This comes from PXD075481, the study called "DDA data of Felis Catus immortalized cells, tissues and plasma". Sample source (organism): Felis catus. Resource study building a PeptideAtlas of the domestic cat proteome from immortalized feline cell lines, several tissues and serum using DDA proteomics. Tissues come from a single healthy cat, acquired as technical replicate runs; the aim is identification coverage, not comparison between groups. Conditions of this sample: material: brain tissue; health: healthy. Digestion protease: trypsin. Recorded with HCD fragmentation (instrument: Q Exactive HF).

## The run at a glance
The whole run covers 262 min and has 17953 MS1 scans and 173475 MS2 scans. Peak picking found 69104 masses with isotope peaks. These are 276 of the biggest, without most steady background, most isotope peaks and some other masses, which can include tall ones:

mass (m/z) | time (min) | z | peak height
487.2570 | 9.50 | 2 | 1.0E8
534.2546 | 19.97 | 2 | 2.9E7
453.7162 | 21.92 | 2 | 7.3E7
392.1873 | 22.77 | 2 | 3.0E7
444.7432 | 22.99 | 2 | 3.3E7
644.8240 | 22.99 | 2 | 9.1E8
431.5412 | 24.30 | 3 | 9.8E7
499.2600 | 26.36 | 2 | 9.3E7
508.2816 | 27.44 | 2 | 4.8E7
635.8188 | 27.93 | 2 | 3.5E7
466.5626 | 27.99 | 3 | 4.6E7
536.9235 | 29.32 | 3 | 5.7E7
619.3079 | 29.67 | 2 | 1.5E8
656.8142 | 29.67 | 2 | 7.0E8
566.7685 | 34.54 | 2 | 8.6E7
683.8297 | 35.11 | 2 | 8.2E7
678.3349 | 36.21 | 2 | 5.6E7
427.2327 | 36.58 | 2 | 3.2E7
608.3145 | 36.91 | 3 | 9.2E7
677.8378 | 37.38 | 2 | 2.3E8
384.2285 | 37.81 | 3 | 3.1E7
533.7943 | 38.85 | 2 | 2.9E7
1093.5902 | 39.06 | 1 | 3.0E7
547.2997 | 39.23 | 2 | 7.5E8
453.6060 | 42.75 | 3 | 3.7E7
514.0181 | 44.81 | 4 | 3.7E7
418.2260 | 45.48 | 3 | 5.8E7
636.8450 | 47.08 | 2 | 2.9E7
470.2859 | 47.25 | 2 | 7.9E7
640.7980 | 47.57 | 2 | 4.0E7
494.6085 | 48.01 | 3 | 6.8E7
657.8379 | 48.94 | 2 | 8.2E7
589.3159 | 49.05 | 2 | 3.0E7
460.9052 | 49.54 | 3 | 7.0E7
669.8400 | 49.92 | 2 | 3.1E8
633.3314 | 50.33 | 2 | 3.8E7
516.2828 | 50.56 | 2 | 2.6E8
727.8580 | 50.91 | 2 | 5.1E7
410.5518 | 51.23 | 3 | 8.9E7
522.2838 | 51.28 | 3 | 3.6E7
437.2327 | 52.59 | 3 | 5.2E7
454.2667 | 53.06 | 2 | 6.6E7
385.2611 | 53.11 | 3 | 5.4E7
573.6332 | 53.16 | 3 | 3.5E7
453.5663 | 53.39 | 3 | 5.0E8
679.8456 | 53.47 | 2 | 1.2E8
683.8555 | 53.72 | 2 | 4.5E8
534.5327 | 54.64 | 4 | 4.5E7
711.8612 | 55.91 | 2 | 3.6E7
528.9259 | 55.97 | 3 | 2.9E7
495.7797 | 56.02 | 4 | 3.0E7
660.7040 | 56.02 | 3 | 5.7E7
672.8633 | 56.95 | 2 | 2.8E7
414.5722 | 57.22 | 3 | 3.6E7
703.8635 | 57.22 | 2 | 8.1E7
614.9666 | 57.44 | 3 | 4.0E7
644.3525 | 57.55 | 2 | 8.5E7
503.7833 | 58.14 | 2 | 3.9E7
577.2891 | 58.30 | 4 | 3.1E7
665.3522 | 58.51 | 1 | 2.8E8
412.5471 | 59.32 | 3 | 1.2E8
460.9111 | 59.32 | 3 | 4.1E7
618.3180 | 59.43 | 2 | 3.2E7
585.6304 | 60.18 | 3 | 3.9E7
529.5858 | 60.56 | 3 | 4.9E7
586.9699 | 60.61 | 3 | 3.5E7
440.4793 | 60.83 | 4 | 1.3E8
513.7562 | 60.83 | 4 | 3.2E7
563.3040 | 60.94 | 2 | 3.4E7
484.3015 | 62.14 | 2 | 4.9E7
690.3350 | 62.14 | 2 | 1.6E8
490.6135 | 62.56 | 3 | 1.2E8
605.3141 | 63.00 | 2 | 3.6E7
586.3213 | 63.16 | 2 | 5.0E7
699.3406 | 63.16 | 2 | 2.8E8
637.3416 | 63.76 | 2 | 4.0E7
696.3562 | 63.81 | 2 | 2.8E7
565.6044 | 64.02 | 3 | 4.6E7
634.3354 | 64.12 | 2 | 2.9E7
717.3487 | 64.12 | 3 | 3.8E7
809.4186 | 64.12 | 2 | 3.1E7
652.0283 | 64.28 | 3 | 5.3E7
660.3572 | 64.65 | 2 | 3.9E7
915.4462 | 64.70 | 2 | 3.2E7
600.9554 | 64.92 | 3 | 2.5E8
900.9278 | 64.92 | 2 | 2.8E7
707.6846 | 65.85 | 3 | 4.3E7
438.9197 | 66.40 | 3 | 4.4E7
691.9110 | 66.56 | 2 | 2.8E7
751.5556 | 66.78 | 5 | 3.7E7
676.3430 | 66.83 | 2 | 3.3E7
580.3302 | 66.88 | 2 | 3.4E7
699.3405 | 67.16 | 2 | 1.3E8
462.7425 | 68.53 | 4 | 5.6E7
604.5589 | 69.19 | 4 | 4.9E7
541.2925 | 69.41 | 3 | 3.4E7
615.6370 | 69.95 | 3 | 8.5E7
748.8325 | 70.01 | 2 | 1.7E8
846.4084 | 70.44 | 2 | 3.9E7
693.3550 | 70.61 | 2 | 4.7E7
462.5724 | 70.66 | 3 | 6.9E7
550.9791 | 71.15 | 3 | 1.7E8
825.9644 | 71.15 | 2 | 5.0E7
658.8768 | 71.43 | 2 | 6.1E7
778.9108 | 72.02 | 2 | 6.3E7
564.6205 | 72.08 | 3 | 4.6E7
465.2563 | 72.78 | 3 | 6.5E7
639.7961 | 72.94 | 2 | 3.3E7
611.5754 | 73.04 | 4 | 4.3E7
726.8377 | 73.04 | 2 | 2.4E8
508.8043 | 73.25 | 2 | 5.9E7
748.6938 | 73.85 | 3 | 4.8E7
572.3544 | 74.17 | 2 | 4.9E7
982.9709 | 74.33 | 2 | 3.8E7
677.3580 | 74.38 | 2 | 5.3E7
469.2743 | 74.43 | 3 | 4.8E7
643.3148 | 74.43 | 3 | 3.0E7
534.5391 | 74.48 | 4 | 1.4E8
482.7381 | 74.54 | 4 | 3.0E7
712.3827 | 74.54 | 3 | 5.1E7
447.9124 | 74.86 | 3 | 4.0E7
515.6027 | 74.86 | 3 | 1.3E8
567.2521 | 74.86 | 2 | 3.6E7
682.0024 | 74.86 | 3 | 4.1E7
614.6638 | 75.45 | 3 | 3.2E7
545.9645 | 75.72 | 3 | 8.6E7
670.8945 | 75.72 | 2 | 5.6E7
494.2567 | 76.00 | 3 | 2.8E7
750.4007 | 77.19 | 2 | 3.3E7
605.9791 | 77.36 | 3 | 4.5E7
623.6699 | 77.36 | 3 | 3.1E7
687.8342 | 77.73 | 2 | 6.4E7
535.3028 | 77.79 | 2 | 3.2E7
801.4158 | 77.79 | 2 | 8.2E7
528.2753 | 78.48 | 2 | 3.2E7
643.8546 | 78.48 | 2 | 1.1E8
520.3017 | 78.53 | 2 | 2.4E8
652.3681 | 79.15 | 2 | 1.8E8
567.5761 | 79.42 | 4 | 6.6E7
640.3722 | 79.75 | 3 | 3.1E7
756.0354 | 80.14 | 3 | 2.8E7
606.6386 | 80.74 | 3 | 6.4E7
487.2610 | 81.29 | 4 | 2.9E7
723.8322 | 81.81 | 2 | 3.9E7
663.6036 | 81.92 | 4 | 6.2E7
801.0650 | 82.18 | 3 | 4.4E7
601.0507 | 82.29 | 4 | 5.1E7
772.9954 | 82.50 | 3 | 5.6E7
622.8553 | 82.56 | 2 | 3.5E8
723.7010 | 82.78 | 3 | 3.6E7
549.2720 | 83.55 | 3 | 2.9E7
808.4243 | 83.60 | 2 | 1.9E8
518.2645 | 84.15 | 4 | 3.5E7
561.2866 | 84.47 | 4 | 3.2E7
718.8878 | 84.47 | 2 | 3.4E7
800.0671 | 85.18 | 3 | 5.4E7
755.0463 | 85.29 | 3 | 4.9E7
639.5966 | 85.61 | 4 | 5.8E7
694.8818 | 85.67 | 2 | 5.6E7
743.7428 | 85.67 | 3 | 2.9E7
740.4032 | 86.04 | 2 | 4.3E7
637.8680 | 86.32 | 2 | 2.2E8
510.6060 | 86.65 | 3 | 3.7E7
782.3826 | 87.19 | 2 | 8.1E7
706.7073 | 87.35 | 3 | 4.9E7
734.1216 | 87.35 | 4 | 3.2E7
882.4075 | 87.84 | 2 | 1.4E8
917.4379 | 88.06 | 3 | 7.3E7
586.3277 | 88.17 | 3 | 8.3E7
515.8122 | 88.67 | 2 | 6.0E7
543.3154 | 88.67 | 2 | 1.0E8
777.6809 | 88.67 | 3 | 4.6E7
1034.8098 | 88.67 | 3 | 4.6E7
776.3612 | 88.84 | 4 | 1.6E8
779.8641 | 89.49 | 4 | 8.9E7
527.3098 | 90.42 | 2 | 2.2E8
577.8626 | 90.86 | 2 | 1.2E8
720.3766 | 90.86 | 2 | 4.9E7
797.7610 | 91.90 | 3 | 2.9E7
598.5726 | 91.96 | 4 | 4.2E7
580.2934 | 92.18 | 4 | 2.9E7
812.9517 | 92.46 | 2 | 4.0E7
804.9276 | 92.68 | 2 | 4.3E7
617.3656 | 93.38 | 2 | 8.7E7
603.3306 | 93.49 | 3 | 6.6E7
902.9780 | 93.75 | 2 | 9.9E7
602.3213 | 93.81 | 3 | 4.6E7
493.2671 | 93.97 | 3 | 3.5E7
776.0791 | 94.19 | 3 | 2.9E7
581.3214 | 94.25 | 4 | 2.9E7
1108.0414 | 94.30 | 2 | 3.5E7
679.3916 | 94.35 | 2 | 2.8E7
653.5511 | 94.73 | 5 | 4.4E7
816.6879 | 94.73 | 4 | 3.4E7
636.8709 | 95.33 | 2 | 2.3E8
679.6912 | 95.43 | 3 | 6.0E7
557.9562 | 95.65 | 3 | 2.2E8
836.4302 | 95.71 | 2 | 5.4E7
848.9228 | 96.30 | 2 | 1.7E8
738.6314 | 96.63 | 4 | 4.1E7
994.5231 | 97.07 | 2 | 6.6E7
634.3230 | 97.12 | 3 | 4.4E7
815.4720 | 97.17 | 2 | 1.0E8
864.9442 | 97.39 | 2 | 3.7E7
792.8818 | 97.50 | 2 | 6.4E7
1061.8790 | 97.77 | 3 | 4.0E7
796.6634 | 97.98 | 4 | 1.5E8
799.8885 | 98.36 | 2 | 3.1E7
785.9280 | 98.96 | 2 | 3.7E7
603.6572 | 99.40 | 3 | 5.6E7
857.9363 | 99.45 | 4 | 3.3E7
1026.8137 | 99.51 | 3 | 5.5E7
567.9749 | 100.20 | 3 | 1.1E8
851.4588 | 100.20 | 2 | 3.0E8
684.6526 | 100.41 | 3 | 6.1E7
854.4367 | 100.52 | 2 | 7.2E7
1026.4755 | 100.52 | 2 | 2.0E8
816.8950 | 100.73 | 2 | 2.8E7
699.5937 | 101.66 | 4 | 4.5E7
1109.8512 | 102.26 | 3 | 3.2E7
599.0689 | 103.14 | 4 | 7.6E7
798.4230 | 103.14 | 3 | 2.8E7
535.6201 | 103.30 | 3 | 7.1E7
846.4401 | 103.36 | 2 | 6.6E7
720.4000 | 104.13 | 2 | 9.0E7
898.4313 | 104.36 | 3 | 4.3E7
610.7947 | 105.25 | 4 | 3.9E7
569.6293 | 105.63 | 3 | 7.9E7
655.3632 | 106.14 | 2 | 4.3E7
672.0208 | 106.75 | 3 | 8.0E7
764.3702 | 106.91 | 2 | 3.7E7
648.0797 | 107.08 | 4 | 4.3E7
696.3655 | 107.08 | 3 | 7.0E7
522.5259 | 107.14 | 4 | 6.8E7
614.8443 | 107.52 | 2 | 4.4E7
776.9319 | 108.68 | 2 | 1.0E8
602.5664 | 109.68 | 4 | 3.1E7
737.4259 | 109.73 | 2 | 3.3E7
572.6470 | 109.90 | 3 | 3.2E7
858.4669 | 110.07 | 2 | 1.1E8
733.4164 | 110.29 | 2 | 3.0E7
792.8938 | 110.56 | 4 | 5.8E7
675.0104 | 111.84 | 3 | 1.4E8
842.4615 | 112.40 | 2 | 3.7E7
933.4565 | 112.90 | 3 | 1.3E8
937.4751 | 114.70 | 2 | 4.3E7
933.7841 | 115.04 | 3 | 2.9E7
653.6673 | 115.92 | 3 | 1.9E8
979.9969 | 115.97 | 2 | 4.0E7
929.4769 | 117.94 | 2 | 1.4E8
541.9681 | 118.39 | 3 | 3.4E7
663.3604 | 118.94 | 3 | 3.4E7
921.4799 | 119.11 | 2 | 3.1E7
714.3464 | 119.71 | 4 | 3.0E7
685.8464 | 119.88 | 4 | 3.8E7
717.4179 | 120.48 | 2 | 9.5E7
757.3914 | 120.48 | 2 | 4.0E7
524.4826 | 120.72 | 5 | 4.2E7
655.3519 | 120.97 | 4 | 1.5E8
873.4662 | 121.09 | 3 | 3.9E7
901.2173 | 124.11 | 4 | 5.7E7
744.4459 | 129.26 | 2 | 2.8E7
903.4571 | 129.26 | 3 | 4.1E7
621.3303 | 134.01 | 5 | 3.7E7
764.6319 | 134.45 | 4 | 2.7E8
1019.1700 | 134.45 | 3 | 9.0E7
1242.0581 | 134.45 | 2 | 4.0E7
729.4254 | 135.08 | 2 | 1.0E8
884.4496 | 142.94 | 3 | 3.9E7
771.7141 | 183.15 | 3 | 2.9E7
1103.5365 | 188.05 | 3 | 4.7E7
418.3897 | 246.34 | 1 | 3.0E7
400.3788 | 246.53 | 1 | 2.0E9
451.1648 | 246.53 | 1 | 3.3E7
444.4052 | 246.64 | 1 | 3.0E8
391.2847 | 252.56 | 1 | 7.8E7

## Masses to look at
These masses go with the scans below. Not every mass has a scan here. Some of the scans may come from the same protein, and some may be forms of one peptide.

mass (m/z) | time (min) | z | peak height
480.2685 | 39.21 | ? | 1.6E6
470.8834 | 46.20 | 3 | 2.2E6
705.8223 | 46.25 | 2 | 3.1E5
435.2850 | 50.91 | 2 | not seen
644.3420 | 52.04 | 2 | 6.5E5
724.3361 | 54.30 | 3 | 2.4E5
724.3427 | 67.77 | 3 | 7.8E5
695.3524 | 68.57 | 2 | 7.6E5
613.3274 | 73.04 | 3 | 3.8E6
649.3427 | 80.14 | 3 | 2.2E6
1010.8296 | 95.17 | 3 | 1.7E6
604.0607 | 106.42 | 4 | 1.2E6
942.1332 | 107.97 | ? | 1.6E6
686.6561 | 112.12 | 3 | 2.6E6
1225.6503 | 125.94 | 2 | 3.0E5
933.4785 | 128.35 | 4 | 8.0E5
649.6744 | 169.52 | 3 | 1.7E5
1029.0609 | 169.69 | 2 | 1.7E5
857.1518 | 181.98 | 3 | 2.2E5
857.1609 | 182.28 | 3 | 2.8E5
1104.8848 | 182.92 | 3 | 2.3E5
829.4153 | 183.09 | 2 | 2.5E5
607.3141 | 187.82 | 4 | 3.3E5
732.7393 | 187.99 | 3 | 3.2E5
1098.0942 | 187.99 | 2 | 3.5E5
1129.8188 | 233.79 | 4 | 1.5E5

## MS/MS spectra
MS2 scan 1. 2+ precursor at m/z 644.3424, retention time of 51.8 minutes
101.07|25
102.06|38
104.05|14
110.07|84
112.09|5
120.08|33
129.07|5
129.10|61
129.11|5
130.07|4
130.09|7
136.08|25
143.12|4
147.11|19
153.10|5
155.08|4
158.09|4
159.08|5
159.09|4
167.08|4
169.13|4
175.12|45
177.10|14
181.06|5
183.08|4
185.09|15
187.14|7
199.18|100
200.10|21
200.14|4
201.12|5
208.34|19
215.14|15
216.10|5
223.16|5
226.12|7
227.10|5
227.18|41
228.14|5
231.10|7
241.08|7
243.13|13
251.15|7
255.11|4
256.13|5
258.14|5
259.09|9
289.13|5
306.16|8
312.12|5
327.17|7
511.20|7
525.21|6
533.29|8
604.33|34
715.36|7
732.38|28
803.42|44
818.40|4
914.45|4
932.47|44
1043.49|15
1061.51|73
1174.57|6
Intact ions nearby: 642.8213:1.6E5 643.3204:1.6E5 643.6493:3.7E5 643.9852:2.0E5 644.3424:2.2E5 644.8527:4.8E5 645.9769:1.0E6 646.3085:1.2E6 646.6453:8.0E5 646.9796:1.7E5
Peak labels:
y(1) +R: 175.12
y(2) +M: 306.16
y(4) +NI: 533.29
y(5) +A: 604.33
y(6) +Q: 732.38
y(7) +A: 803.42
y(8) +E: 932.47
y(9) +E: 1061.51
b(2) +LL: 227.18
y(1)-NH3: 158.09
y(2)-NH3: 289.13
y(6)-NH3: 715.36
y(8)-H2O: 914.45
y(9)-H2O: 1043.49
a(2): 199.18
int(AQ): 200.10
int(NI-CO): 200.14
int(LE-CO): 215.14
int(NI): 228.14
int(EE-H2O): 241.08
int(LE): 243.13
int(EE): 259.09
immonium Q: 101.07
immonium E: 102.06
immonium M: 104.05
immonium R-NH3: 112.09
immonium R: 129.11
Best match: LLEEAQANIMR
Conf.: very strong
From: Actin interacting protein 3-like C-terminal domain-containing protein (KIAA1217, A0ABI7XN02)

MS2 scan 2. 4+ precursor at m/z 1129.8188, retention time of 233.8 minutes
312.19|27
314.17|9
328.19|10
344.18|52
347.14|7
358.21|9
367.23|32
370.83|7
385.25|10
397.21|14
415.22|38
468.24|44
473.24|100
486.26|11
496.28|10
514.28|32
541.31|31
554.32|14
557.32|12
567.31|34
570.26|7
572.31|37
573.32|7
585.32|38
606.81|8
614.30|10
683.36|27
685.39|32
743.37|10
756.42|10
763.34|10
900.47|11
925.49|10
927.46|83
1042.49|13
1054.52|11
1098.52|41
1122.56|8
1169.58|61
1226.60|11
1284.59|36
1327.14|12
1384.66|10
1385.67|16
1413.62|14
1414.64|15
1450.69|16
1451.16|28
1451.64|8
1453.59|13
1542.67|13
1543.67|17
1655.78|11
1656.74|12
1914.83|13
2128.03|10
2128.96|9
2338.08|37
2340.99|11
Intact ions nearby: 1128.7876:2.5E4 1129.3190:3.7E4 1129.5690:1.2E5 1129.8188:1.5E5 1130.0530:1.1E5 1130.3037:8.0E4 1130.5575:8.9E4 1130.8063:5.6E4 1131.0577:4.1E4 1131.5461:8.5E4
Peak labels:
y(4): 541.31
y(6) +SD: 743.37
y(8) +PS: 927.46
y(10) +GN: 1098.52
y(11) +W: 1284.59
y(12) +E: 1413.62
y(13) +E: 1542.67
y(14) +L: 1655.78
y(20): 2338.08
y(20) 2+: 1169.58
y(23) 2+ +TTL: 1327.14
y(24) 2+ +D: 1384.66
b(4): 385.25
b(5) +E: 514.28
b(6) +A: 585.32
y(13)-NH3 2+: 763.34
b(4)-H2O: 367.23
b(5)-H2O: 496.28
b(6)-H2O: 567.31
a(6): 557.32
int(TLP): 312.19
int(LEA): 314.17
int(LDV): 328.19
int(TLE): 344.18
int(NTM): 347.14
int(PFL): 358.21
int(TLEA): 415.22
int(PFLD): 473.24
int(PLTLE): 554.32
int(PFLDV): 572.31
int(PLTLEE): 683.36
int(PFLDVL): 685.39
y(13) isotope: 1543.67
Best match: AVTLEAPFLDVLNTMMDTTLPLTLEELEEWGNPSSDEKHK as its M+2 isotope
Conf.: moderate
Could also be: AVTLEAPFLDVLN[+0.9840]TMMDTTLPLTLEELEEWGNPSSDEKHK as its M+1 isotope [very weak]
From: Prolyl endopeptidase (PREPL, A0ABI7XZ25)

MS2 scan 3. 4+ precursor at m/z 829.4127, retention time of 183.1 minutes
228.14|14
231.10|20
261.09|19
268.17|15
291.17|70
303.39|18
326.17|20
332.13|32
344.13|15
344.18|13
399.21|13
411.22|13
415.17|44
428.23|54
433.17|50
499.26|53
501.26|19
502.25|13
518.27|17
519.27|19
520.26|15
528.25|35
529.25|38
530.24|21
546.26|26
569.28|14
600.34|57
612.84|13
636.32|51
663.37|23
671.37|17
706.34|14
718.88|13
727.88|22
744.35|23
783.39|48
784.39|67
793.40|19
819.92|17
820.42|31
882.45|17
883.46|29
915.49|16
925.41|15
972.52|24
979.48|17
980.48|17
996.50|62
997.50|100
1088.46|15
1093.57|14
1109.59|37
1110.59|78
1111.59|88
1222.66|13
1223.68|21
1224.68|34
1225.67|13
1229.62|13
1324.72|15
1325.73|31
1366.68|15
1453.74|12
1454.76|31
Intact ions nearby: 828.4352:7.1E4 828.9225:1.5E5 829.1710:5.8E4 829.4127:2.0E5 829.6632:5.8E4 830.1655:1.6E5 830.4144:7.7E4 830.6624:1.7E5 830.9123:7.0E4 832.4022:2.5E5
Peak labels:
y(6): 600.34
y(7) +A: 671.37
y(9) +PF: 915.49
y(10) +G: 972.52
b(8): 925.41
b(9) +Y: 1088.46
Best match: EALDHMVEYVAQN[+0.9840]TPIMWLVGPFAPGVAEK as its M+1 isotope
Conf.: very weak
Could also be: EALDHMVEYVAQNTPIMWLVGPFAPGVAEK as its M+2 isotope [very weak]; EALDHMVEYVAQ[+0.9840]NTPIMWLVGPFAPGVAEK as its M+1 isotope [very weak]
From: Perilipin (PLIN3, A0ABI8AS21), if the peptide is right

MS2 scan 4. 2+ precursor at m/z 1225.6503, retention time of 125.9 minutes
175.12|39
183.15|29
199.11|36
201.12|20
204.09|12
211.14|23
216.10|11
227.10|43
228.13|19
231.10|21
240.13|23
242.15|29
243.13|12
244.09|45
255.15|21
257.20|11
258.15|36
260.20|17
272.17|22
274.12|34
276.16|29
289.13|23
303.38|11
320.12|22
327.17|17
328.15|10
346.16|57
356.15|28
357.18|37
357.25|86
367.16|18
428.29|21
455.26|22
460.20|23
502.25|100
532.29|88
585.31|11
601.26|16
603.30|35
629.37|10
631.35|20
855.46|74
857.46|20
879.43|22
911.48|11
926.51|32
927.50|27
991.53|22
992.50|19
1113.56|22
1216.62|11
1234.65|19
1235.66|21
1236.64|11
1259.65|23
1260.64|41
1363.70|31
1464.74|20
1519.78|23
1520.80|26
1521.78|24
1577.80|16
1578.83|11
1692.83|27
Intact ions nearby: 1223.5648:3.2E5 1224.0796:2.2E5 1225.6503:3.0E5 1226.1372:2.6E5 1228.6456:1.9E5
Peak labels:
y(2) +EK: 276.16
y(4) +PE: 502.25
y(5) +T: 603.30
b(2) +IC[+57.0215]: 274.12
b(8): 991.53
b(10) +IM: 1235.66
b(11) +Q: 1363.70
y(2)-H2O: 258.15
precursor-H2O 2+: 1216.62
Best match: IC[+57.0215]KPLHELIMQLLEETPEEK
Conf.: strong
From: Platelet-activating factor acetylhydrolase IB subunit alpha2 (PAFAH1B2, A0ABI8AD62)

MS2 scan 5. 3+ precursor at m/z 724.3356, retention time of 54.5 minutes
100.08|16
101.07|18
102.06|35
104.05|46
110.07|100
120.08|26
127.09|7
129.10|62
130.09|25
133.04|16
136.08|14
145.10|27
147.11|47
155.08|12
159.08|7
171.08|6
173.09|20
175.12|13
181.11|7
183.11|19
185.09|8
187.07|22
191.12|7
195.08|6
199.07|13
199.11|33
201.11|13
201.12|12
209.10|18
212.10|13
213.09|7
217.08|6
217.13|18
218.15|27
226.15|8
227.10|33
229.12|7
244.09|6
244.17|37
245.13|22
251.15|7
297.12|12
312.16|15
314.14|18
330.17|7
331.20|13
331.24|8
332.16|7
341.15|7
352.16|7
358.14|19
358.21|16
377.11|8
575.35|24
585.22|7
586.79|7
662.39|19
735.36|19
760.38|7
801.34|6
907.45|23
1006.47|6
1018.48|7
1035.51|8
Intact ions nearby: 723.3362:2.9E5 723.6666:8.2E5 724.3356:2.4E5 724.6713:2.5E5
Peak labels:
y(1) +K: 147.11
y(2) +P: 244.17
y(3) +S: 331.20
y(8): 760.38
y(9) +F: 907.45
y(10) +Q: 1035.51
y(11) 2+ +H: 586.79
y(14) 2+ +PEA: 735.36
b(3) +MPE: 358.14
y(1)-H2O: 129.10
y(1)-NH3: 130.09
y(2)-H2O: 226.15
y(10)-NH3: 1018.48
a(2): 201.11
int(GEG): 244.09
immonium Q: 101.07
immonium E: 102.06
immonium M: 104.05
immonium H: 110.07
immonium F: 120.08
Best match: MPESGSLPEAHQFGEGVSSPK
Conf.: strong
From: VGF nerve growth factor inducible (VGF, A0ABI7W9E0)
Probably co-isolated: ATGEENAQVETSC[+57.0215]ESPFLAK, charge 3, m/z 723.34; its peaks: b(2) 173.09, y(2) 218.15, y(3) 331.24, y(5) 575.35, y(6) 662.39, b(8) 801.34

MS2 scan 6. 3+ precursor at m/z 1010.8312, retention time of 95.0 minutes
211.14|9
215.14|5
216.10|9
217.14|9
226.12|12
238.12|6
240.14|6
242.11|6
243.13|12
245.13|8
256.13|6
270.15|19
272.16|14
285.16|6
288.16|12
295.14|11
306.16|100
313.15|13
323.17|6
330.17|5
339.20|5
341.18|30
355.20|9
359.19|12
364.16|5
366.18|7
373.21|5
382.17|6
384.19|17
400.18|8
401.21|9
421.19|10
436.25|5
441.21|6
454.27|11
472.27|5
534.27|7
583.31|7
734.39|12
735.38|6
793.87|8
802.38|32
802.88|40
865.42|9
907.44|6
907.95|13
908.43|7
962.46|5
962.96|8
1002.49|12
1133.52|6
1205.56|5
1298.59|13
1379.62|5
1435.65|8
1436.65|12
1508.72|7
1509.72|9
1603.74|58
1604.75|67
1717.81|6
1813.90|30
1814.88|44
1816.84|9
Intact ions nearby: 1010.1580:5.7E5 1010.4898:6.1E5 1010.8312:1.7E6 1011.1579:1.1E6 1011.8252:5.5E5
Peak labels:
y(2) +MR: 306.16
y(3) +D: 421.19
y(4) +L: 534.27
y(6) +SL: 734.39
y(7) +M: 865.42
y(8) +H: 1002.49
y(9) +M: 1133.52
y(13): 1435.65
y(15) +PA: 1603.74
y(15) 2+: 802.38
y(17) +PL: 1813.90
y(17) 2+: 907.44
b(3) +TVS: 288.16
b(4) +A: 359.19
b(5) +L: 472.27
y(15)-NH3 2+: 793.87
y(18)-H2O 2+: 962.46
y(18)-NH3 2+: 962.96
y(24)-H2O 2+: 1205.56
b(3)-H2O: 270.15
b(4)-H2O: 341.18
b(5)-H2O: 454.27
b(6)-H2O: 583.31
int(PL): 211.14
int(LE-CO): 215.14
int(SQ): 216.10
int(QP): 226.12
int(PAS-H2O): 238.12
int(SGP): 242.11
int(LE): 243.13
int(PAS): 256.13
int(SAL): 272.16
int(SQP-H2O): 295.14
int(SQP): 313.15
int(QPL): 339.20
int(PASQ): 384.19
int(PAGSS): 400.18
int(SALE): 401.21
int(QPLP): 436.25
y(15) 2+ isotope: 802.88
y(17) 2+ isotope: 907.95
y(13) isotope: 1436.65
y(15) isotope: 1604.75
Best match: TVSALESSGPASQPLPAGSSAMHMSLLDMR as its M+2 isotope
Conf.: strong
From: Actin interacting protein 3-like C-terminal domain-containing protein (KIAA1217, A0ABI7XN02)

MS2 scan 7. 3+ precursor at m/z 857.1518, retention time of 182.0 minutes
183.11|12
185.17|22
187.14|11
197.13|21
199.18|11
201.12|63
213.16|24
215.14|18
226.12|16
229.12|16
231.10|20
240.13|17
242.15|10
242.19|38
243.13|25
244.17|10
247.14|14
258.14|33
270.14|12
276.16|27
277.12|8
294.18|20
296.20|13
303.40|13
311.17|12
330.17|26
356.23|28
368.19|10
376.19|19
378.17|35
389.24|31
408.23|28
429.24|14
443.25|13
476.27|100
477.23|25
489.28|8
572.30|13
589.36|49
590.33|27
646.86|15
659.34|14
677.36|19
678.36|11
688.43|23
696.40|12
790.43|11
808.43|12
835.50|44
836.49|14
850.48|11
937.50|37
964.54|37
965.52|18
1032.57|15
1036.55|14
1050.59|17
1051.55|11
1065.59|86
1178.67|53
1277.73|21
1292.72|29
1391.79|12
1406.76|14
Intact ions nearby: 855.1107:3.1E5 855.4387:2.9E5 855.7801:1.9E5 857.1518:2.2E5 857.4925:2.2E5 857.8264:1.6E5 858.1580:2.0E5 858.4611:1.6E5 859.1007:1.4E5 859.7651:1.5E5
Peak labels:
y(2) +EK: 276.16
y(3) +L: 389.24
y(4) +S: 476.27
y(5) +I: 589.36
y(6) +V: 688.43
y(7) +F: 835.50
y(8) +E: 964.54
y(9) +T: 1065.59
y(10) +L: 1178.67
y(11) +V: 1277.73
y(12) +E: 1406.76
b(2) +LK: 242.19
b(3) +N: 356.23
b(8): 850.48
b(10) +LS: 1050.59
b(12) +LE: 1292.72
b(12) 2+: 646.86
b(13) +V: 1391.79
b(13) 2+: 696.40
y(2)-H2O: 258.14
b(10)-H2O: 1032.57
int(SL-H2O): 183.11
int(VL-CO): 185.17
int(LT-CO): 187.14
int(PV): 197.13
int(SL): 201.12
int(VL): 213.16
int(LT): 215.14
int(EV): 229.12
int(TE): 231.10
int(LE): 243.13
int(FV): 247.14
int(PPV): 294.18
int(PVN): 311.17
int(SLE): 330.17
int(EFV): 376.19
int(TEF): 378.17
int(NPPV): 408.23
int(LSLE): 443.25
Best match: LKNPPVNSLSLEVLTEFVISLEK
Conf.: very strong
From: Enoyl-CoA delta isomerase 1 (ECI1, A0ABI7WFY7)

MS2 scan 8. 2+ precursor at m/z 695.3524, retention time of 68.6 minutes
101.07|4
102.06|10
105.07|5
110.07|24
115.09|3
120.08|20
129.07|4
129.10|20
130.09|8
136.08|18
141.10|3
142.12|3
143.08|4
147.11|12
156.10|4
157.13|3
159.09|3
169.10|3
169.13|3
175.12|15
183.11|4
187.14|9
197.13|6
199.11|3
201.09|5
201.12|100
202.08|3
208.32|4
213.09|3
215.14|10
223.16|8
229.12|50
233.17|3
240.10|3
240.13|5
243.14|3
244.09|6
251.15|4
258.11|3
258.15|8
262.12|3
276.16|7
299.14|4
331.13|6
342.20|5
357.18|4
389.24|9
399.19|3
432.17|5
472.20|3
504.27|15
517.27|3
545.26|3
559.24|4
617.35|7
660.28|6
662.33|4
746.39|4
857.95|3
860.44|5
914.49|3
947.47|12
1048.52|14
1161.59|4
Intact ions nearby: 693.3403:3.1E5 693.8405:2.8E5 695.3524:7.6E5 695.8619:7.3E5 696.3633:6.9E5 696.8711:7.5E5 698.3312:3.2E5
Peak labels:
y(1) +K: 147.11
y(2) +E: 276.16
y(3) +I: 389.24
y(4) +D: 504.27
y(5) +I: 617.35
y(6) +E: 746.39
y(7) +N: 860.44
y(8) +S: 947.47
y(9) +T: 1048.52
y(10) +L: 1161.59
b(2) +DI: 229.12
b(3) +L: 342.20
y(1)-H2O: 129.10
y(1)-NH3: 130.09
y(2)-H2O: 258.15
a(2): 201.12
int(LT-CO): 187.14
int(LT-H2O): 197.13
int(SN): 202.08
int(LT): 215.14
int(EI): 243.14
int(NE): 244.09
int(SNE): 331.13
int(NEI): 357.18
int(TSNE): 432.17
int(NEID): 472.20
immonium E: 102.06
Best match: DILTSNEIDIEK
Conf.: very strong
From: Apolipoprotein D (CREG1, A0ABI7X9G9)

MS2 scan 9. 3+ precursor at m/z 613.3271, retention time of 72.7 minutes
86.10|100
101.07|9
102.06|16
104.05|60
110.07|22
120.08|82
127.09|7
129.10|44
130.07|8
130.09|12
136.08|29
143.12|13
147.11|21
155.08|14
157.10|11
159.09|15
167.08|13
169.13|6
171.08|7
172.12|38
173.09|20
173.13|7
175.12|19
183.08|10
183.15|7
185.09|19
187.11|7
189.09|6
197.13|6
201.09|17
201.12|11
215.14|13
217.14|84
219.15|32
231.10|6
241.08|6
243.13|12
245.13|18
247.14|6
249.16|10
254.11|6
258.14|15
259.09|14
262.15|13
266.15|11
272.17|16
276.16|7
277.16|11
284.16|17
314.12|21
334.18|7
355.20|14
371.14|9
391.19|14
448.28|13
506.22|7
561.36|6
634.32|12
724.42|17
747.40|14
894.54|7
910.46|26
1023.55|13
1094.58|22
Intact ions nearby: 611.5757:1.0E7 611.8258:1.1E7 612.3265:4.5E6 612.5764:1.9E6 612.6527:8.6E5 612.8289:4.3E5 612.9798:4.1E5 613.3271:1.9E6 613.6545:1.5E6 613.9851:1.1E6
Peak labels:
y(1) +R: 175.12
y(2) +S: 262.15
y(3) +E: 391.19
y(4) +D: 506.22
y(5) +K: 634.32
y(6) +I: 747.40
y(7) +Y: 910.46
y(8) +I: 1023.55
y(9) +A: 1094.58
b(2) +ML: 245.13
a(2): 217.14
int(SVA): 258.14
int(PSV-H2O): 266.15
int(PSV): 284.16
int(PSVA): 355.20
immonium L/I: 86.10
immonium E: 102.06
immonium M: 104.05
immonium Y: 136.08
Best match: MLESPSVAIYIKDESR
Conf.: very strong
From: Actin interacting protein 3-like C-terminal domain-containing protein (KIAA1217, A0ABI7XN02)

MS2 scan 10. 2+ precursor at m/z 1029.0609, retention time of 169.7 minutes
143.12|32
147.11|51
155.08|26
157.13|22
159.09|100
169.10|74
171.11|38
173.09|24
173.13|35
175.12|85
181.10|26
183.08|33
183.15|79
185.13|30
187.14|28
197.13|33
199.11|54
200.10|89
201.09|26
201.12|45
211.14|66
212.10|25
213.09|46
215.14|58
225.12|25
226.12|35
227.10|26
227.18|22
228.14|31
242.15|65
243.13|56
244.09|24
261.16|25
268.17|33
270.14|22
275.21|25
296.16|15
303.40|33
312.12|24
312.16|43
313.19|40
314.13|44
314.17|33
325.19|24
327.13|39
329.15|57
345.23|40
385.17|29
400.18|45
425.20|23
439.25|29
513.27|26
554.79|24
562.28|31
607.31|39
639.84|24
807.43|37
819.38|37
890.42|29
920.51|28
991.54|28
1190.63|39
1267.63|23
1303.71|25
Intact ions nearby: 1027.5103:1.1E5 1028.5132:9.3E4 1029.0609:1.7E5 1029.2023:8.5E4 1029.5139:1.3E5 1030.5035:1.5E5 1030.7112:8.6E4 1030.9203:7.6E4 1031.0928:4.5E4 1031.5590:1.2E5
Peak labels:
y(1) +K: 147.11
y(5): 607.31
y(7) +SL: 807.43
y(8) +L: 920.51
y(9) +A: 991.54
b(2) +AQ: 200.10
b(3) +E: 329.15
b(4) +A: 400.18
b(5) +L: 513.27
b(2)-NH3: 183.08
b(3)-NH3: 312.12
int(EAL-H2O): 296.16
int(QLA): 313.19
int(EAL): 314.17
Best match: AQEALLQLAQALSLMETVK
Conf.: very strong
From: Perilipin (PLIN3, A0ABI8AS21)

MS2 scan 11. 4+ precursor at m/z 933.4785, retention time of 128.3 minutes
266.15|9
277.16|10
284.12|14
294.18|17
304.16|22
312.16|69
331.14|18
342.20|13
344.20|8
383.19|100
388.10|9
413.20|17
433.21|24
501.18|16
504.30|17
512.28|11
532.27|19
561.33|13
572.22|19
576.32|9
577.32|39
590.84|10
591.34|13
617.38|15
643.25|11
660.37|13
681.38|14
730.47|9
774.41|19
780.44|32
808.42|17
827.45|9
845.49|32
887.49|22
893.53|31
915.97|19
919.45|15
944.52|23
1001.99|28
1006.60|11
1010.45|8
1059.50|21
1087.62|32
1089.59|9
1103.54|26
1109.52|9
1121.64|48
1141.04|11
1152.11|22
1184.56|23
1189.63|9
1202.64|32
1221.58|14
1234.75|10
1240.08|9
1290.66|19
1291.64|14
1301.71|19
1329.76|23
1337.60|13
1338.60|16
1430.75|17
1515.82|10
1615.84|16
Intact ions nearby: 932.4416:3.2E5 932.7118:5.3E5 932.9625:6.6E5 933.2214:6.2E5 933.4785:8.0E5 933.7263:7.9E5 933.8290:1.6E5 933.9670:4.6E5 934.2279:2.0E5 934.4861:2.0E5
Peak labels:
y(2) +ER: 304.16
y(3) +E: 433.21
y(4) +V: 532.27
y(5) +K: 660.37
y(6) +N: 774.41
y(7) +L: 887.49
y(9) +SL: 1087.62
y(10) +D: 1202.64
y(11) +V: 1301.71
y(12) +E: 1430.75
y(14) +GQ: 1615.84
y(14) 2+: 808.42
y(16) 2+ +SQ: 915.97
y(18) 2+ +GD: 1001.99
y(19) 2+ +D: 1059.50
y(20) 2+ +Y: 1141.04
y(21) 2+ +S: 1184.56
b(2) +IY: 277.16
b(6): 681.38
b(7) +V: 780.44
b(8) +L: 893.53
b(10) +LD: 1121.64
b(10) 2+: 561.33
y(22)-NH3 2+: 1240.08
int(LLD): 342.20
int(PHGLV): 504.30
int(PHGLVL): 617.38
Best match: IYPHGLVLLDLQSYDGDSQGQEVDSLLNKVEER as its M+1 isotope
Conf.: strong
From: PABS domain-containing protein (SMS, A0ABI7VXD0)

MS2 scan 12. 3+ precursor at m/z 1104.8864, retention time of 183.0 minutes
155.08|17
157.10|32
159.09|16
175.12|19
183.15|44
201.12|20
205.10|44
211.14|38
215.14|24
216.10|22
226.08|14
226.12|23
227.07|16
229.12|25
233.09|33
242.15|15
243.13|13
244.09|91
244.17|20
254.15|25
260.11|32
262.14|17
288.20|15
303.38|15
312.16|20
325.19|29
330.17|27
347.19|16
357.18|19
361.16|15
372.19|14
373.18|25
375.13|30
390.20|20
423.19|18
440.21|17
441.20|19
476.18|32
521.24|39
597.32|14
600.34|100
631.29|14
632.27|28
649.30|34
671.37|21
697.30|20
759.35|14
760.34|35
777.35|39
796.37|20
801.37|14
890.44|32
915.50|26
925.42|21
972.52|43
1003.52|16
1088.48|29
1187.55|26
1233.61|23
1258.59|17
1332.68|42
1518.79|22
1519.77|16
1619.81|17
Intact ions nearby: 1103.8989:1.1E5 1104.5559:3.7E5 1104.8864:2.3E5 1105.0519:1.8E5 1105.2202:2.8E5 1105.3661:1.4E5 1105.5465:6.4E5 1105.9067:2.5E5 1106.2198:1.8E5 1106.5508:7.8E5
Peak labels:
y(3) +AEK: 347.19
y(6) +PGV: 600.34
y(7) +A: 671.37
y(9) +PF: 915.50
y(10) +G: 972.52
b(6): 697.30
b(7) +V: 796.37
b(8) +E: 925.42
b(9) +Y: 1088.48
b(10) +V: 1187.55
b(11) +A: 1258.59
b(14) 2+ +QNT: 801.37
y(3)-NH3: 330.17
int(APG): 226.12
int(VGP): 254.15
int(APGV): 325.19
int(GVAE): 357.18
immonium W: 159.09
Best match: EALDHMVEYVAQNTPIMWLVGPFAPGVAEK
Conf.: strong
From: Perilipin (PLIN3, A0ABI8AS21)

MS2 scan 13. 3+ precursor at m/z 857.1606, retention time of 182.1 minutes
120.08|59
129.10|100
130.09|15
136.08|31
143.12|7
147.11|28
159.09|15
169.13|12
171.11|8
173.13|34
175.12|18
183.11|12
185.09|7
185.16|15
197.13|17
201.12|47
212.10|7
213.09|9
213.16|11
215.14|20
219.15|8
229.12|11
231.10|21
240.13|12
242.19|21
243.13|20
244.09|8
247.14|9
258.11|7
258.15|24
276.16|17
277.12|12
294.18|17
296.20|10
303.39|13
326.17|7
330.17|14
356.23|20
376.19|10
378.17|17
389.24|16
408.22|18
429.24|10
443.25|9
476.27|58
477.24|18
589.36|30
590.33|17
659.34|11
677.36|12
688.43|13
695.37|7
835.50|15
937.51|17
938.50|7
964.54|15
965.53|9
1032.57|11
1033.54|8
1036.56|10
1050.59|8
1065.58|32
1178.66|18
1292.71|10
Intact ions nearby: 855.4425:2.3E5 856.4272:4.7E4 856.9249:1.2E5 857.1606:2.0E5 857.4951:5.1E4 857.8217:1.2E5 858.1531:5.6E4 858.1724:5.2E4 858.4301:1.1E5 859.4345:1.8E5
Same precursor as scan 7 and at about the same time. Shared peaks include that scan's y(3), y(4), y(5), y(6), y(7), y(8), y(9) and y(10).
Peak labels:
y(1) +K: 147.11
y(2) +E: 276.16
y(3) +L: 389.24
y(4) +S: 476.27
y(5) +I: 589.36
y(6) +V: 688.43
y(7) +F: 835.50
y(8) +E: 964.54
y(9) +T: 1065.58
y(10) +L: 1178.66
b(2) +LK: 242.19
b(3) +N: 356.23
b(10): 1050.59
y(1)-H2O: 129.10
y(1)-NH3: 130.09
y(2)-H2O: 258.15
y(12)-NH3 2+: 695.37
int(PPV): 294.18
int(SLE): 330.17
int(EFV): 376.19
int(TEF): 378.17
int(NPPV): 408.22
int(LSLE): 443.25
immonium F: 120.08
Best match: LKNPPVNSLSLEVLTEFVISLEK
Conf.: very strong
From: Enoyl-CoA delta isomerase 1 (ECI1, A0ABI7WFY7)

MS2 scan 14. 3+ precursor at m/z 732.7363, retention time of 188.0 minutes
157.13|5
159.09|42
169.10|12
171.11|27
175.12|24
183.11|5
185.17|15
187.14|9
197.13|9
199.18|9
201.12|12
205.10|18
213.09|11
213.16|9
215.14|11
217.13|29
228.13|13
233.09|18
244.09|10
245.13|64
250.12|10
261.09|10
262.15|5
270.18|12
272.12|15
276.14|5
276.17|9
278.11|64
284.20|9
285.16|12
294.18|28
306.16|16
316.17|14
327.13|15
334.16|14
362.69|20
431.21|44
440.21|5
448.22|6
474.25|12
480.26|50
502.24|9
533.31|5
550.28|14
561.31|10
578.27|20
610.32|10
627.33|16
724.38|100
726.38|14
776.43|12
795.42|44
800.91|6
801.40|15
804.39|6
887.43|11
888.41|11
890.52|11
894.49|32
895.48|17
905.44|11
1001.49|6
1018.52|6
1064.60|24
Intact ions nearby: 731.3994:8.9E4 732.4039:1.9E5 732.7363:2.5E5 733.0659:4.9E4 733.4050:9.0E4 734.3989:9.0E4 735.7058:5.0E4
Peak labels:
y(2) +FK: 294.18
y(3) +W: 480.26
y(4) +F: 627.33
y(5) +P: 724.38
y(5) 2+: 362.69
y(6) +A: 795.42
y(7) +V: 894.49
y(9) +GI: 1064.60
b(2) +YN: 278.11
b(4) +IG: 448.22
b(5) +L: 561.31
b(7) +NE: 804.39
b(8) +T: 905.44
b(9) +L: 1018.52
y(2)-H2O: 276.17
b(2)-NH3: 261.09
b(8)-H2O: 887.43
b(8)-NH3: 888.41
b(9)-NH3: 1001.49
a(2): 250.12
int(AP): 169.10
int(IG): 171.11
int(IV-CO): 185.17
int(TL-CO): 187.14
int(TL-H2O): 197.13
int(IV): 213.16
int(TL): 215.14
int(PF-CO): 217.13
int(NI): 228.13
int(NE): 244.09
int(PF): 245.13
int(GIV): 270.18
int(IGL): 284.20
int(NIG): 285.16
int(FW-CO): 306.16
int(APF): 316.17
int(FW): 334.16
int(PFW): 431.21
int(APFW): 502.24
int(PFWF): 578.27
immonium W: 159.09
Best match: YNIGLNETLLGIVAPFWFK as its M+1 isotope
Conf.: very strong
From: Enoyl-CoA delta isomerase 1 (ECI1, A0ABI7WFY7)

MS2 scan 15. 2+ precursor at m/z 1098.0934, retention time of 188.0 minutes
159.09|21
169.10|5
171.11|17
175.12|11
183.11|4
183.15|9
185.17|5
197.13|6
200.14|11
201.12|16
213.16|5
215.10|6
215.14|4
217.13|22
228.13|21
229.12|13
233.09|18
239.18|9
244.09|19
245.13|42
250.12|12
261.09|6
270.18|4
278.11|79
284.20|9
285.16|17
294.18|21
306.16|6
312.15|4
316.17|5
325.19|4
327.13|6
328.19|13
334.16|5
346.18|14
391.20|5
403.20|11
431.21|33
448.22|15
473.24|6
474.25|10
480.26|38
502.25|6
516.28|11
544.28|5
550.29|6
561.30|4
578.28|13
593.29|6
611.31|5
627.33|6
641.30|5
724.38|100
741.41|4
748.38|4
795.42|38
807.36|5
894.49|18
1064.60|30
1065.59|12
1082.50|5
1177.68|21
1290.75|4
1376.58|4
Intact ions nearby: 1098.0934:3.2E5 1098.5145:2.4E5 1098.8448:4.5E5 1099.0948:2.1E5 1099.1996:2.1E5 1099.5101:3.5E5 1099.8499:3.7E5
Peak labels:
y(2) +FK: 294.18
y(3) +W: 480.26
y(4) +F: 627.33
y(5) +P: 724.38
y(6) +A: 795.42
y(7) +V: 894.49
y(9) +GI: 1064.60
y(10) +L: 1177.68
y(11) +L: 1290.75
b(2) +YN: 278.11
b(3) +I: 391.20
b(4) +G: 448.22
b(5) +L: 561.30
b(2)-NH3: 261.09
b(5)-NH3: 544.28
a(2): 250.12
int(AP): 169.10
int(IG): 171.11
int(IV-CO): 185.17
int(TL-H2O): 197.13
int(NI-CO): 200.14
int(IV): 213.16
int(TL): 215.14
int(PF-CO): 217.13
int(NI): 228.13
int(NE): 244.09
int(PF): 245.13
int(GIV): 270.18
int(IGL): 284.20
int(NIG): 285.16
int(FW-CO): 306.16
int(APF): 316.17
int(FW): 334.16
int(PFW): 431.21
int(APFW): 502.25
int(PFWF): 578.28
immonium W: 159.09
Best match: YNIGLNETLLGIVAPFWFK
Conf.: very strong
From: Enoyl-CoA delta isomerase 1 (ECI1, A0ABI7WFY7)

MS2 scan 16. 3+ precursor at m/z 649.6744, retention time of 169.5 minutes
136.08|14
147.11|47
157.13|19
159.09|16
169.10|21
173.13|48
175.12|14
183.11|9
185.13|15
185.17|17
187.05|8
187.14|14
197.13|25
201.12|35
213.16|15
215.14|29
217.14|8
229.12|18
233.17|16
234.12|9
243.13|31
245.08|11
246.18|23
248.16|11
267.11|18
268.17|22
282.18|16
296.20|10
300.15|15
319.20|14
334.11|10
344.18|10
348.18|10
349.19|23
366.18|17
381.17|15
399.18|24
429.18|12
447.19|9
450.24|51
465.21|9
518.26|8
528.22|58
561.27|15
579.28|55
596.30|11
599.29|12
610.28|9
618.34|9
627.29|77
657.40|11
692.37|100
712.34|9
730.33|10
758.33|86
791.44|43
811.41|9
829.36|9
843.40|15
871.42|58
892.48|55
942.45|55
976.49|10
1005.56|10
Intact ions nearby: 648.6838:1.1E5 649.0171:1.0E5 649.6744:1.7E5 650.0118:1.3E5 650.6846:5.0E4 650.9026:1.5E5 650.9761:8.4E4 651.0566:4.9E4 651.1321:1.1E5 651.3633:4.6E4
Peak labels:
y(1) +K: 147.11
y(2) +V: 246.18
y(3) +C: 349.19
y(4) +T: 450.24
y(5) +E: 579.28
y(6) +L: 692.37
y(7) +V: 791.44
y(8) +T: 892.48
y(9) +L: 1005.56
b(3) +NFH: 399.18
b(4) +E: 528.22
b(5) +V: 627.29
b(6) +M: 758.33
b(7) +L: 871.42
b(8) +A: 942.45
y(5)-H2O: 561.27
b(3)-H2O: 381.17
a(2): 234.12
a(5): 599.29
a(6): 730.33
int(LA-CO): 157.13
int(TV-CO): 173.13
int(TV-H2O): 183.11
int(LA): 185.13
int(VL-CO): 185.17
int(LT-CO): 187.14
int(LT-H2O): 197.13
int(TV): 201.12
int(VL): 213.16
int(LT): 215.14
int(EV): 229.12
int(LE): 243.13
int(HE): 267.11
int(ETC): 334.11
int(LET): 344.18
int(HEV): 366.18
int(LETC): 447.19
Best match: NFHEVMLALTVLETCVK
Conf.: very strong
From: Target of myb1 membrane trafficking protein (TOM1, A0ABI7Z3R3)

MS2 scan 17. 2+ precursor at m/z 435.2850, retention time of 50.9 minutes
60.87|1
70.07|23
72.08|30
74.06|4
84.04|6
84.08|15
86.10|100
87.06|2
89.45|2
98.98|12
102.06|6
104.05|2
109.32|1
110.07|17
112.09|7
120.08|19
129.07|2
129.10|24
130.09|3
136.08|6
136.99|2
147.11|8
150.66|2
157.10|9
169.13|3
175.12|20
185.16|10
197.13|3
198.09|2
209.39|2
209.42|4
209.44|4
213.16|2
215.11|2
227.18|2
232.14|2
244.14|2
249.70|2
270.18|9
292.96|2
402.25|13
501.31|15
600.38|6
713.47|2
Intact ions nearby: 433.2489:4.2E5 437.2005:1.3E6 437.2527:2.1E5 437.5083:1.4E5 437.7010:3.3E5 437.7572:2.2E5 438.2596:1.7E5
Peak labels:
y(1) +R: 175.12
y(2) +G: 232.14
y(4) +GI: 402.25
y(5) +V: 501.31
y(6) +V: 600.38
y(7) +L: 713.47
b(2) +GV: 157.10
b(3) +L: 270.18
y(2)-NH3: 215.11
a(2): 129.10
int(VL-CO): 185.16
int(VL): 213.16
immonium V: 72.08
immonium L/I: 86.10
immonium R-NH3: 112.09
Best match: GVLVVGIGR
Conf.: very strong
From: tRNA pseudouridine(55) synthase (TRUB1, A0ABI7WSK9)

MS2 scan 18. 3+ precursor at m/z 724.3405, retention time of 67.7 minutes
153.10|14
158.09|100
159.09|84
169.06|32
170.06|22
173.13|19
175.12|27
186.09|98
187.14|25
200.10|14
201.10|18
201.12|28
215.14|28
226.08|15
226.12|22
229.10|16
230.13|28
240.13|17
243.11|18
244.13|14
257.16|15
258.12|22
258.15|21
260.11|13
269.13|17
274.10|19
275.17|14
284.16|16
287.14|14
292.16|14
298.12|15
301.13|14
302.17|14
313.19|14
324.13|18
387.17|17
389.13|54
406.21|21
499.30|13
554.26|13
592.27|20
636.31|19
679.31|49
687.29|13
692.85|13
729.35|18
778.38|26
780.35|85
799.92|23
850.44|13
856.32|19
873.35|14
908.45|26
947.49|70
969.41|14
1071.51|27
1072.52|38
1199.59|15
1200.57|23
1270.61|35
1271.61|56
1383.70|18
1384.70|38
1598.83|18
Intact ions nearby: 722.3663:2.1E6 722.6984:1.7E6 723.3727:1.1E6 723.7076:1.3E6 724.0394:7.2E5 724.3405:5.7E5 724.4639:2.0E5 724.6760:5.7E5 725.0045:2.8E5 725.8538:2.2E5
Peak labels:
y(2) +QK: 275.17
y(3) +M: 406.21
y(5) +GE: 592.27
y(6) +S: 679.31
y(7) +V: 778.38
b(2) +WA: 258.12
b(3) +E: 387.17
b(5) +YH: 687.29
b(7) +AD: 873.35
y(2)-H2O: 257.16
a(2): 230.13
immonium W: 159.09
Best match: WAEYHADIYDKVSGEMQK as its M+1 isotope
Conf.: very strong
From: 14 kDa phosphohistidine phosphatase (PHPT1, A0ABI8AJE9)

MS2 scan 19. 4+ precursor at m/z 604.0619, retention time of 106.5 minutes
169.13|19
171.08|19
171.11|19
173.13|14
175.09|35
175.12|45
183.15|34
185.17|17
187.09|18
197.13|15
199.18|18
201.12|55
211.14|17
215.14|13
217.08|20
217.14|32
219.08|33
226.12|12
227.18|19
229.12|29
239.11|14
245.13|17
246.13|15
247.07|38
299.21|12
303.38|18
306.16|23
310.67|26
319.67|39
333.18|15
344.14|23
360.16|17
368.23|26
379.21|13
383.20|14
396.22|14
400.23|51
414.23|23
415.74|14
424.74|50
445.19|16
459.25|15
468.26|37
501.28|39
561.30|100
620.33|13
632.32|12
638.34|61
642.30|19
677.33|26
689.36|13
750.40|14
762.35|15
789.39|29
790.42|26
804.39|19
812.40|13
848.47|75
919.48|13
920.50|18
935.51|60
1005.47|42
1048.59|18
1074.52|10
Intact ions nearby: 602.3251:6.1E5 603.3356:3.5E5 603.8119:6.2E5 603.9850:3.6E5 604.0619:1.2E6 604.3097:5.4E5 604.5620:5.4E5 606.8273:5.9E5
Peak labels:
y(1) +R: 175.12
y(3) +PQ: 400.23
y(4) +T: 501.28
y(5) +H: 638.34
y(5) 2+: 319.67
y(7) +PI: 848.47
y(7) 2+: 424.74
y(8) +S: 935.51
y(8) 2+: 468.26
y(9) +L: 1048.59
y(14) 2+: 812.40
b(3) +KGL: 299.21
b(4) +D: 414.23
b(5) +F: 561.30
b(7) +PM: 789.39
b(9) +TD: 1005.47
y(3)-NH3: 383.20
y(5)-H2O: 620.33
y(5)-H2O 2+: 310.67
y(7)-H2O 2+: 415.74
y(8)-H2O 2+: 459.25
b(4)-H2O: 396.22
int(GL): 171.11
int(LS-CO): 173.13
int(PI-CO): 183.15
int(LS): 201.12
int(PI): 211.14
int(TD): 217.08
int(ML-CO): 217.14
int(DM-CO): 219.08
int(PQ): 226.12
int(LD): 229.12
int(HT): 239.11
int(ML): 245.13
int(DM): 247.07
int(DLD): 344.14
int(LDM): 360.16
Best match: KGLDFPMTDLDMLSPIHTPQR as its M+1 isotope
Conf.: very strong
From: Target of myb1 membrane trafficking protein (TOM1, A0ABI7Z3R3)

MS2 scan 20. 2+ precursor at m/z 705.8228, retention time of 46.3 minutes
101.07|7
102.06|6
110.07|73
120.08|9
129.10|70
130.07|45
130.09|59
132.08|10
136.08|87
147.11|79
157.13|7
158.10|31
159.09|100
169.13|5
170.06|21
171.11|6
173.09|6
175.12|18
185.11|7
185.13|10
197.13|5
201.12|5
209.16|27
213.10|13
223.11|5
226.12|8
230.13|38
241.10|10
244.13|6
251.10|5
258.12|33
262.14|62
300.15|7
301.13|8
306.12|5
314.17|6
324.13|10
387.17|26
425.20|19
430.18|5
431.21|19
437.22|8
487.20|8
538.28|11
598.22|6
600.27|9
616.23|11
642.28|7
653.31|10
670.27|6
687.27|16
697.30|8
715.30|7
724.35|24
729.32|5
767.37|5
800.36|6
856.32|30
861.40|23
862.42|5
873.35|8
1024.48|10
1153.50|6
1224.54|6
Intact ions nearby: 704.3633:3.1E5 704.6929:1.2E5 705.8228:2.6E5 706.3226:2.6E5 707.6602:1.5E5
Peak labels:
y(1) +K: 147.11
y(2) +D: 262.14
y(3) +Y: 425.20
y(4) +I: 538.28
y(5) +D: 653.31
y(6) +A: 724.35
y(7) +H: 861.40
y(7) 2+: 431.21
y(8) +Y: 1024.48
y(9) +E: 1153.50
y(10) +A: 1224.54
b(2) +WA: 258.12
b(3) +E: 387.17
b(7): 873.35
y(1)-H2O: 129.10
y(1)-NH3: 130.09
y(2)-H2O: 244.13
a(2): 230.13
precursor-NH3 2+: 697.30
int(ADI): 300.15
int(YH): 301.13
int(HAD): 324.13
int(HADI): 437.22
int(YHAD): 487.20
immonium E: 102.06
immonium H: 110.07
immonium Y: 136.08
immonium W: 159.09
Best match: WAEYHADIYDK
Conf.: very strong
From: 14 kDa phosphohistidine phosphatase (PHPT1, A0ABI8AJE9)

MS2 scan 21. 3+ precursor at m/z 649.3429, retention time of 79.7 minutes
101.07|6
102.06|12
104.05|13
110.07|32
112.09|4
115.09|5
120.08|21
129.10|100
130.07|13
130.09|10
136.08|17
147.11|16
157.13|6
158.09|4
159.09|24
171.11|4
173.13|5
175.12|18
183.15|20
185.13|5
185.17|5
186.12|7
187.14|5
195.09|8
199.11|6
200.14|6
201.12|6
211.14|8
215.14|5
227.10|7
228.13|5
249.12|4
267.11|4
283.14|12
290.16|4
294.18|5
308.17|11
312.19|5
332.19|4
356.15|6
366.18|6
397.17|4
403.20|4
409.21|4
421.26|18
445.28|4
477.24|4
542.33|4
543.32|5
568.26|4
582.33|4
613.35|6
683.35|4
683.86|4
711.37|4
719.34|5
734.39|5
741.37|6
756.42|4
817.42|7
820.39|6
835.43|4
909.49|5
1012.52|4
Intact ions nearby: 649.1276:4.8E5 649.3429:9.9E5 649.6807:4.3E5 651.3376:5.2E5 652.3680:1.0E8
Peak labels:
y(1) +K: 147.11
y(3) +NA: 332.19
y(4) +I: 445.28
y(5) +H: 582.33
y(6) +E: 711.37
y(9) +AMV: 1012.52
b(2) +HG: 195.09
b(3) +L: 308.17
b(4) +L: 421.26
b(7) +PSE: 734.39
b(8) +T: 835.43
y(1)-H2O: 129.10
y(1)-NH3: 130.09
y(2)-H2O: 200.14
y(2)-NH3: 201.12
b(3)-H2O: 290.16
b(8)-H2O: 817.42
b(8)-H2O 2+: 409.21
int(VEH): 366.18
int(TVAM): 403.20
immonium E: 102.06
immonium M: 104.05
immonium H: 110.07
Best match: HGLLPSETVAMVEHINAK
Conf.: very strong
From: Pyridoxal phosphate homeostasis protein (PLPBP, A0ABI7ZY91)

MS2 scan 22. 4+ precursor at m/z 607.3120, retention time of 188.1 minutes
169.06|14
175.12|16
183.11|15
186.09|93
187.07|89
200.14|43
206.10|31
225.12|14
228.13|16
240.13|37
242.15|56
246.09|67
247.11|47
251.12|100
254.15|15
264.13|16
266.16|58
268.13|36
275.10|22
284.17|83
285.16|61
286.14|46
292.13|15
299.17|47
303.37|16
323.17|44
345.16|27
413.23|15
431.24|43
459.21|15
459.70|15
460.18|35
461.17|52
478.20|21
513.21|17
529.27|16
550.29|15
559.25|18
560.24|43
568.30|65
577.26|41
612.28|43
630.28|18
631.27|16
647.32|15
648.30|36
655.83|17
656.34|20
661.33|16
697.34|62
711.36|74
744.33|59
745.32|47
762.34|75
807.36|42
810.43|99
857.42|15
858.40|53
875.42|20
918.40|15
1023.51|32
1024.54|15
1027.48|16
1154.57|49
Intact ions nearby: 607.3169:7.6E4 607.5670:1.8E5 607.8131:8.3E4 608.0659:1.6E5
Peak labels:
y(2) +HK: 284.17
y(3) +F: 431.24
y(4) +H: 568.30
y(5) +E: 697.34
y(6) +L: 810.43
y(9) +MNV: 1154.57
y(11) 2+ +GV: 655.83
b(2) +QY: 292.13
b(4) +GE: 478.20
b(5) +V: 577.26
b(6) +A: 648.30
b(7) +N: 762.34
b(8) +L: 875.42
y(2)-H2O: 266.16
y(3)-H2O: 413.23
y(4)-H2O: 550.29
y(11)-NH3 2+: 647.32
y(12)-NH3 2+: 711.36
b(2)-NH3: 275.10
b(4)-H2O: 460.18
b(4)-NH3: 461.17
b(5)-H2O: 559.25
b(5)-NH3: 560.24
b(6)-H2O: 630.28
b(6)-NH3: 631.27
b(7)-H2O: 744.33
b(7)-NH3: 745.32
b(8)-H2O: 857.42
b(8)-NH3: 858.40
a(2): 264.13
int(GE-H2O): 169.06
int(AN): 186.09
int(GE): 187.07
int(NL-CO): 200.14
int(NL): 228.13
int(LQ): 242.15
int(MN): 246.09
int(GEV-H2O): 268.13
int(GEV): 286.14
int(ANL): 299.17
int(VMN): 345.16
y(11) 2+ isotope: 656.34
Best match: QYGEVANLLQGVMNVLEHFHK
Conf.: very strong
From: Vacuolar protein sorting-associated protein 53 homolog (VPS53, A0ABI8AN17)

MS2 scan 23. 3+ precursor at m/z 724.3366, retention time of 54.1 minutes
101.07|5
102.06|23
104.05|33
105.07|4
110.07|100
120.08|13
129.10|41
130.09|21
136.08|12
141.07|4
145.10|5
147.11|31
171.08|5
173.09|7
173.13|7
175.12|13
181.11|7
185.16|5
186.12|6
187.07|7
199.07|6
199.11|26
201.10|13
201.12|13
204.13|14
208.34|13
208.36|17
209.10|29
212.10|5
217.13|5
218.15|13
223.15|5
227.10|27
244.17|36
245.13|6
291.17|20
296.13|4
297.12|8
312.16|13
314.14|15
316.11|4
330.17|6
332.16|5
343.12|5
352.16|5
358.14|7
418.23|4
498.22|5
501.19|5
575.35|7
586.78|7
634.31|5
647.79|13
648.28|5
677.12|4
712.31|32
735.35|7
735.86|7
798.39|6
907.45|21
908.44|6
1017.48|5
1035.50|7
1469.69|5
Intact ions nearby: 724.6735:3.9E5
Same precursor as scan 5 and at about the same time. Recurring here: scan 5's b(3), y(1), y(2), y(9), y(10), y(11) 2+ and y(14) 2+.
Peak labels:
y(1) +K: 147.11
y(2) +P: 244.17
y(4) +SS: 418.23
y(9): 907.45
y(10) +Q: 1035.50
y(11) 2+ +H: 586.78
y(14) +PEA: 1469.69
y(14) 2+: 735.35
b(3) +MPE: 358.14
y(1)-H2O: 129.10
y(1)-NH3: 130.09
y(10)-H2O: 1017.48
a(2): 201.10
immonium Q: 101.07
immonium E: 102.06
immonium M: 104.05
immonium H: 110.07
immonium F: 120.08
Best match: MPESGSLPEAHQFGEGVSSPK
Conf.: strong
From: VGF nerve growth factor inducible (VGF, A0ABI7W9E0)

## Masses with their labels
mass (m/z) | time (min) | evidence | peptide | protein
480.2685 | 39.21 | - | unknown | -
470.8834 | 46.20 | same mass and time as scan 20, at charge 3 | WAEYHADIYDK | PHPT1
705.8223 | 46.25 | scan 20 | WAEYHADIYDK | PHPT1
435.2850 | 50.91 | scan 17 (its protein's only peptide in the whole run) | GVLVVGIGR | TRUB1 (rests on one peptide)
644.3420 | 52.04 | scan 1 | LLEEAQANIMR | Actin interacting protein 3-like C-terminal domain-containing protein (A0ABI7XN02)
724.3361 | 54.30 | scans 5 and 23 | MPESGSLPEAHQFGEGVSSPK | VGF
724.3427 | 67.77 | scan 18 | WAEYHADIYDKVSGEMQK as its M+1 isotope | PHPT1
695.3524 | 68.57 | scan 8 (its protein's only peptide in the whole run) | DILTSNEIDIEK | CREG1 (rests on one peptide)
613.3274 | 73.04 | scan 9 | MLESPSVAIYIKDESR | Actin interacting protein 3-like C-terminal domain-containing protein (A0ABI7XN02)
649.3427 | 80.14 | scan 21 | HGLLPSETVAMVEHINAK | PLPBP
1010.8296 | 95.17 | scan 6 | TVSALESSGPASQPLPAGSSAMHMSLLDMR as its M+2 isotope | Actin interacting protein 3-like C-terminal domain-containing protein (A0ABI7XN02)
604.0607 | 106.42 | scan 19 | KGLDFPMTDLDMLSPIHTPQR as its M+1 isotope | TOM1
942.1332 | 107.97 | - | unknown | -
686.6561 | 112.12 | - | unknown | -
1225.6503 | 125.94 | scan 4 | IC[+57.0215]KPLHELIMQLLEETPEEK | PAFAH1B2
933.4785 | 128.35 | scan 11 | IYPHGLVLLDLQSYDGDSQGQEVDSLLNKVEER as its M+1 isotope | SMS
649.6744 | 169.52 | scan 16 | NFHEVMLALTVLETCVK | TOM1
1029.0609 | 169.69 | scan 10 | AQEALLQLAQALSLMETVK | PLIN3
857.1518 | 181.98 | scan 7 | LKNPPVNSLSLEVLTEFVISLEK | ECI1
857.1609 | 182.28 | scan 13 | LKNPPVNSLSLEVLTEFVISLEK | ECI1
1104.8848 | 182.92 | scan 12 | EALDHMVEYVAQNTPIMWLVGPFAPGVAEK | PLIN3
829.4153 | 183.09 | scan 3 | EALDHMVEYVAQN[+0.9840]TPIMWLVGPFAPGVAEK as its M+1 isotope (only a guess) | PLIN3, if the peptide is right
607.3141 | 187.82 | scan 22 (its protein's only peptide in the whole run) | QYGEVANLLQGVMNVLEHFHK | VPS53 (rests on one peptide)
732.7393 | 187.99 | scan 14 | YNIGLNETLLGIVAPFWFK as its M+1 isotope | ECI1
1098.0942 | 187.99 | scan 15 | YNIGLNETLLGIVAPFWFK | ECI1
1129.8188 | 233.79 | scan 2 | AVTLEAPFLDVLNTMMDTTLPLTLEELEEWGNPSSDEKHK as its M+2 isotope (uncertain) | PREPL

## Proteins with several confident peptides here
- Scans 1, 6 and 9: 3 peptides of Actin interacting protein 3-like C-terminal domain-containing protein (KIAA1217, A0ABI7XN02). These scans cover residues 242-257, 632-661 and 1003-1013 of its 1968 residues.
- Scans 7, 13, 14 and 15: 2 peptides of Enoyl-CoA delta isomerase 1 (ECI1, A0ABI7WFY7). These scans cover residues 192-214 and 302-320 of its 432 residues.
- Scans 10 and 12: 2 peptides of Perilipin (PLIN3, A0ABI8AS21). These scans cover residues 275-293 and 409-438 of its 444 residues. Scan 3 may belong here too.
- Scans 16 and 19: 2 peptides of Target of myb1 membrane trafficking protein (TOM1, A0ABI7Z3R3). These scans cover residues 63-79 and 147-167 of its 510 residues.
- Scans 18 and 20: 2 peptides of 14 kDa phosphohistidine phosphatase (PHPT1, A0ABI8AJE9). These scans cover residues 49-66 of its 134 residues.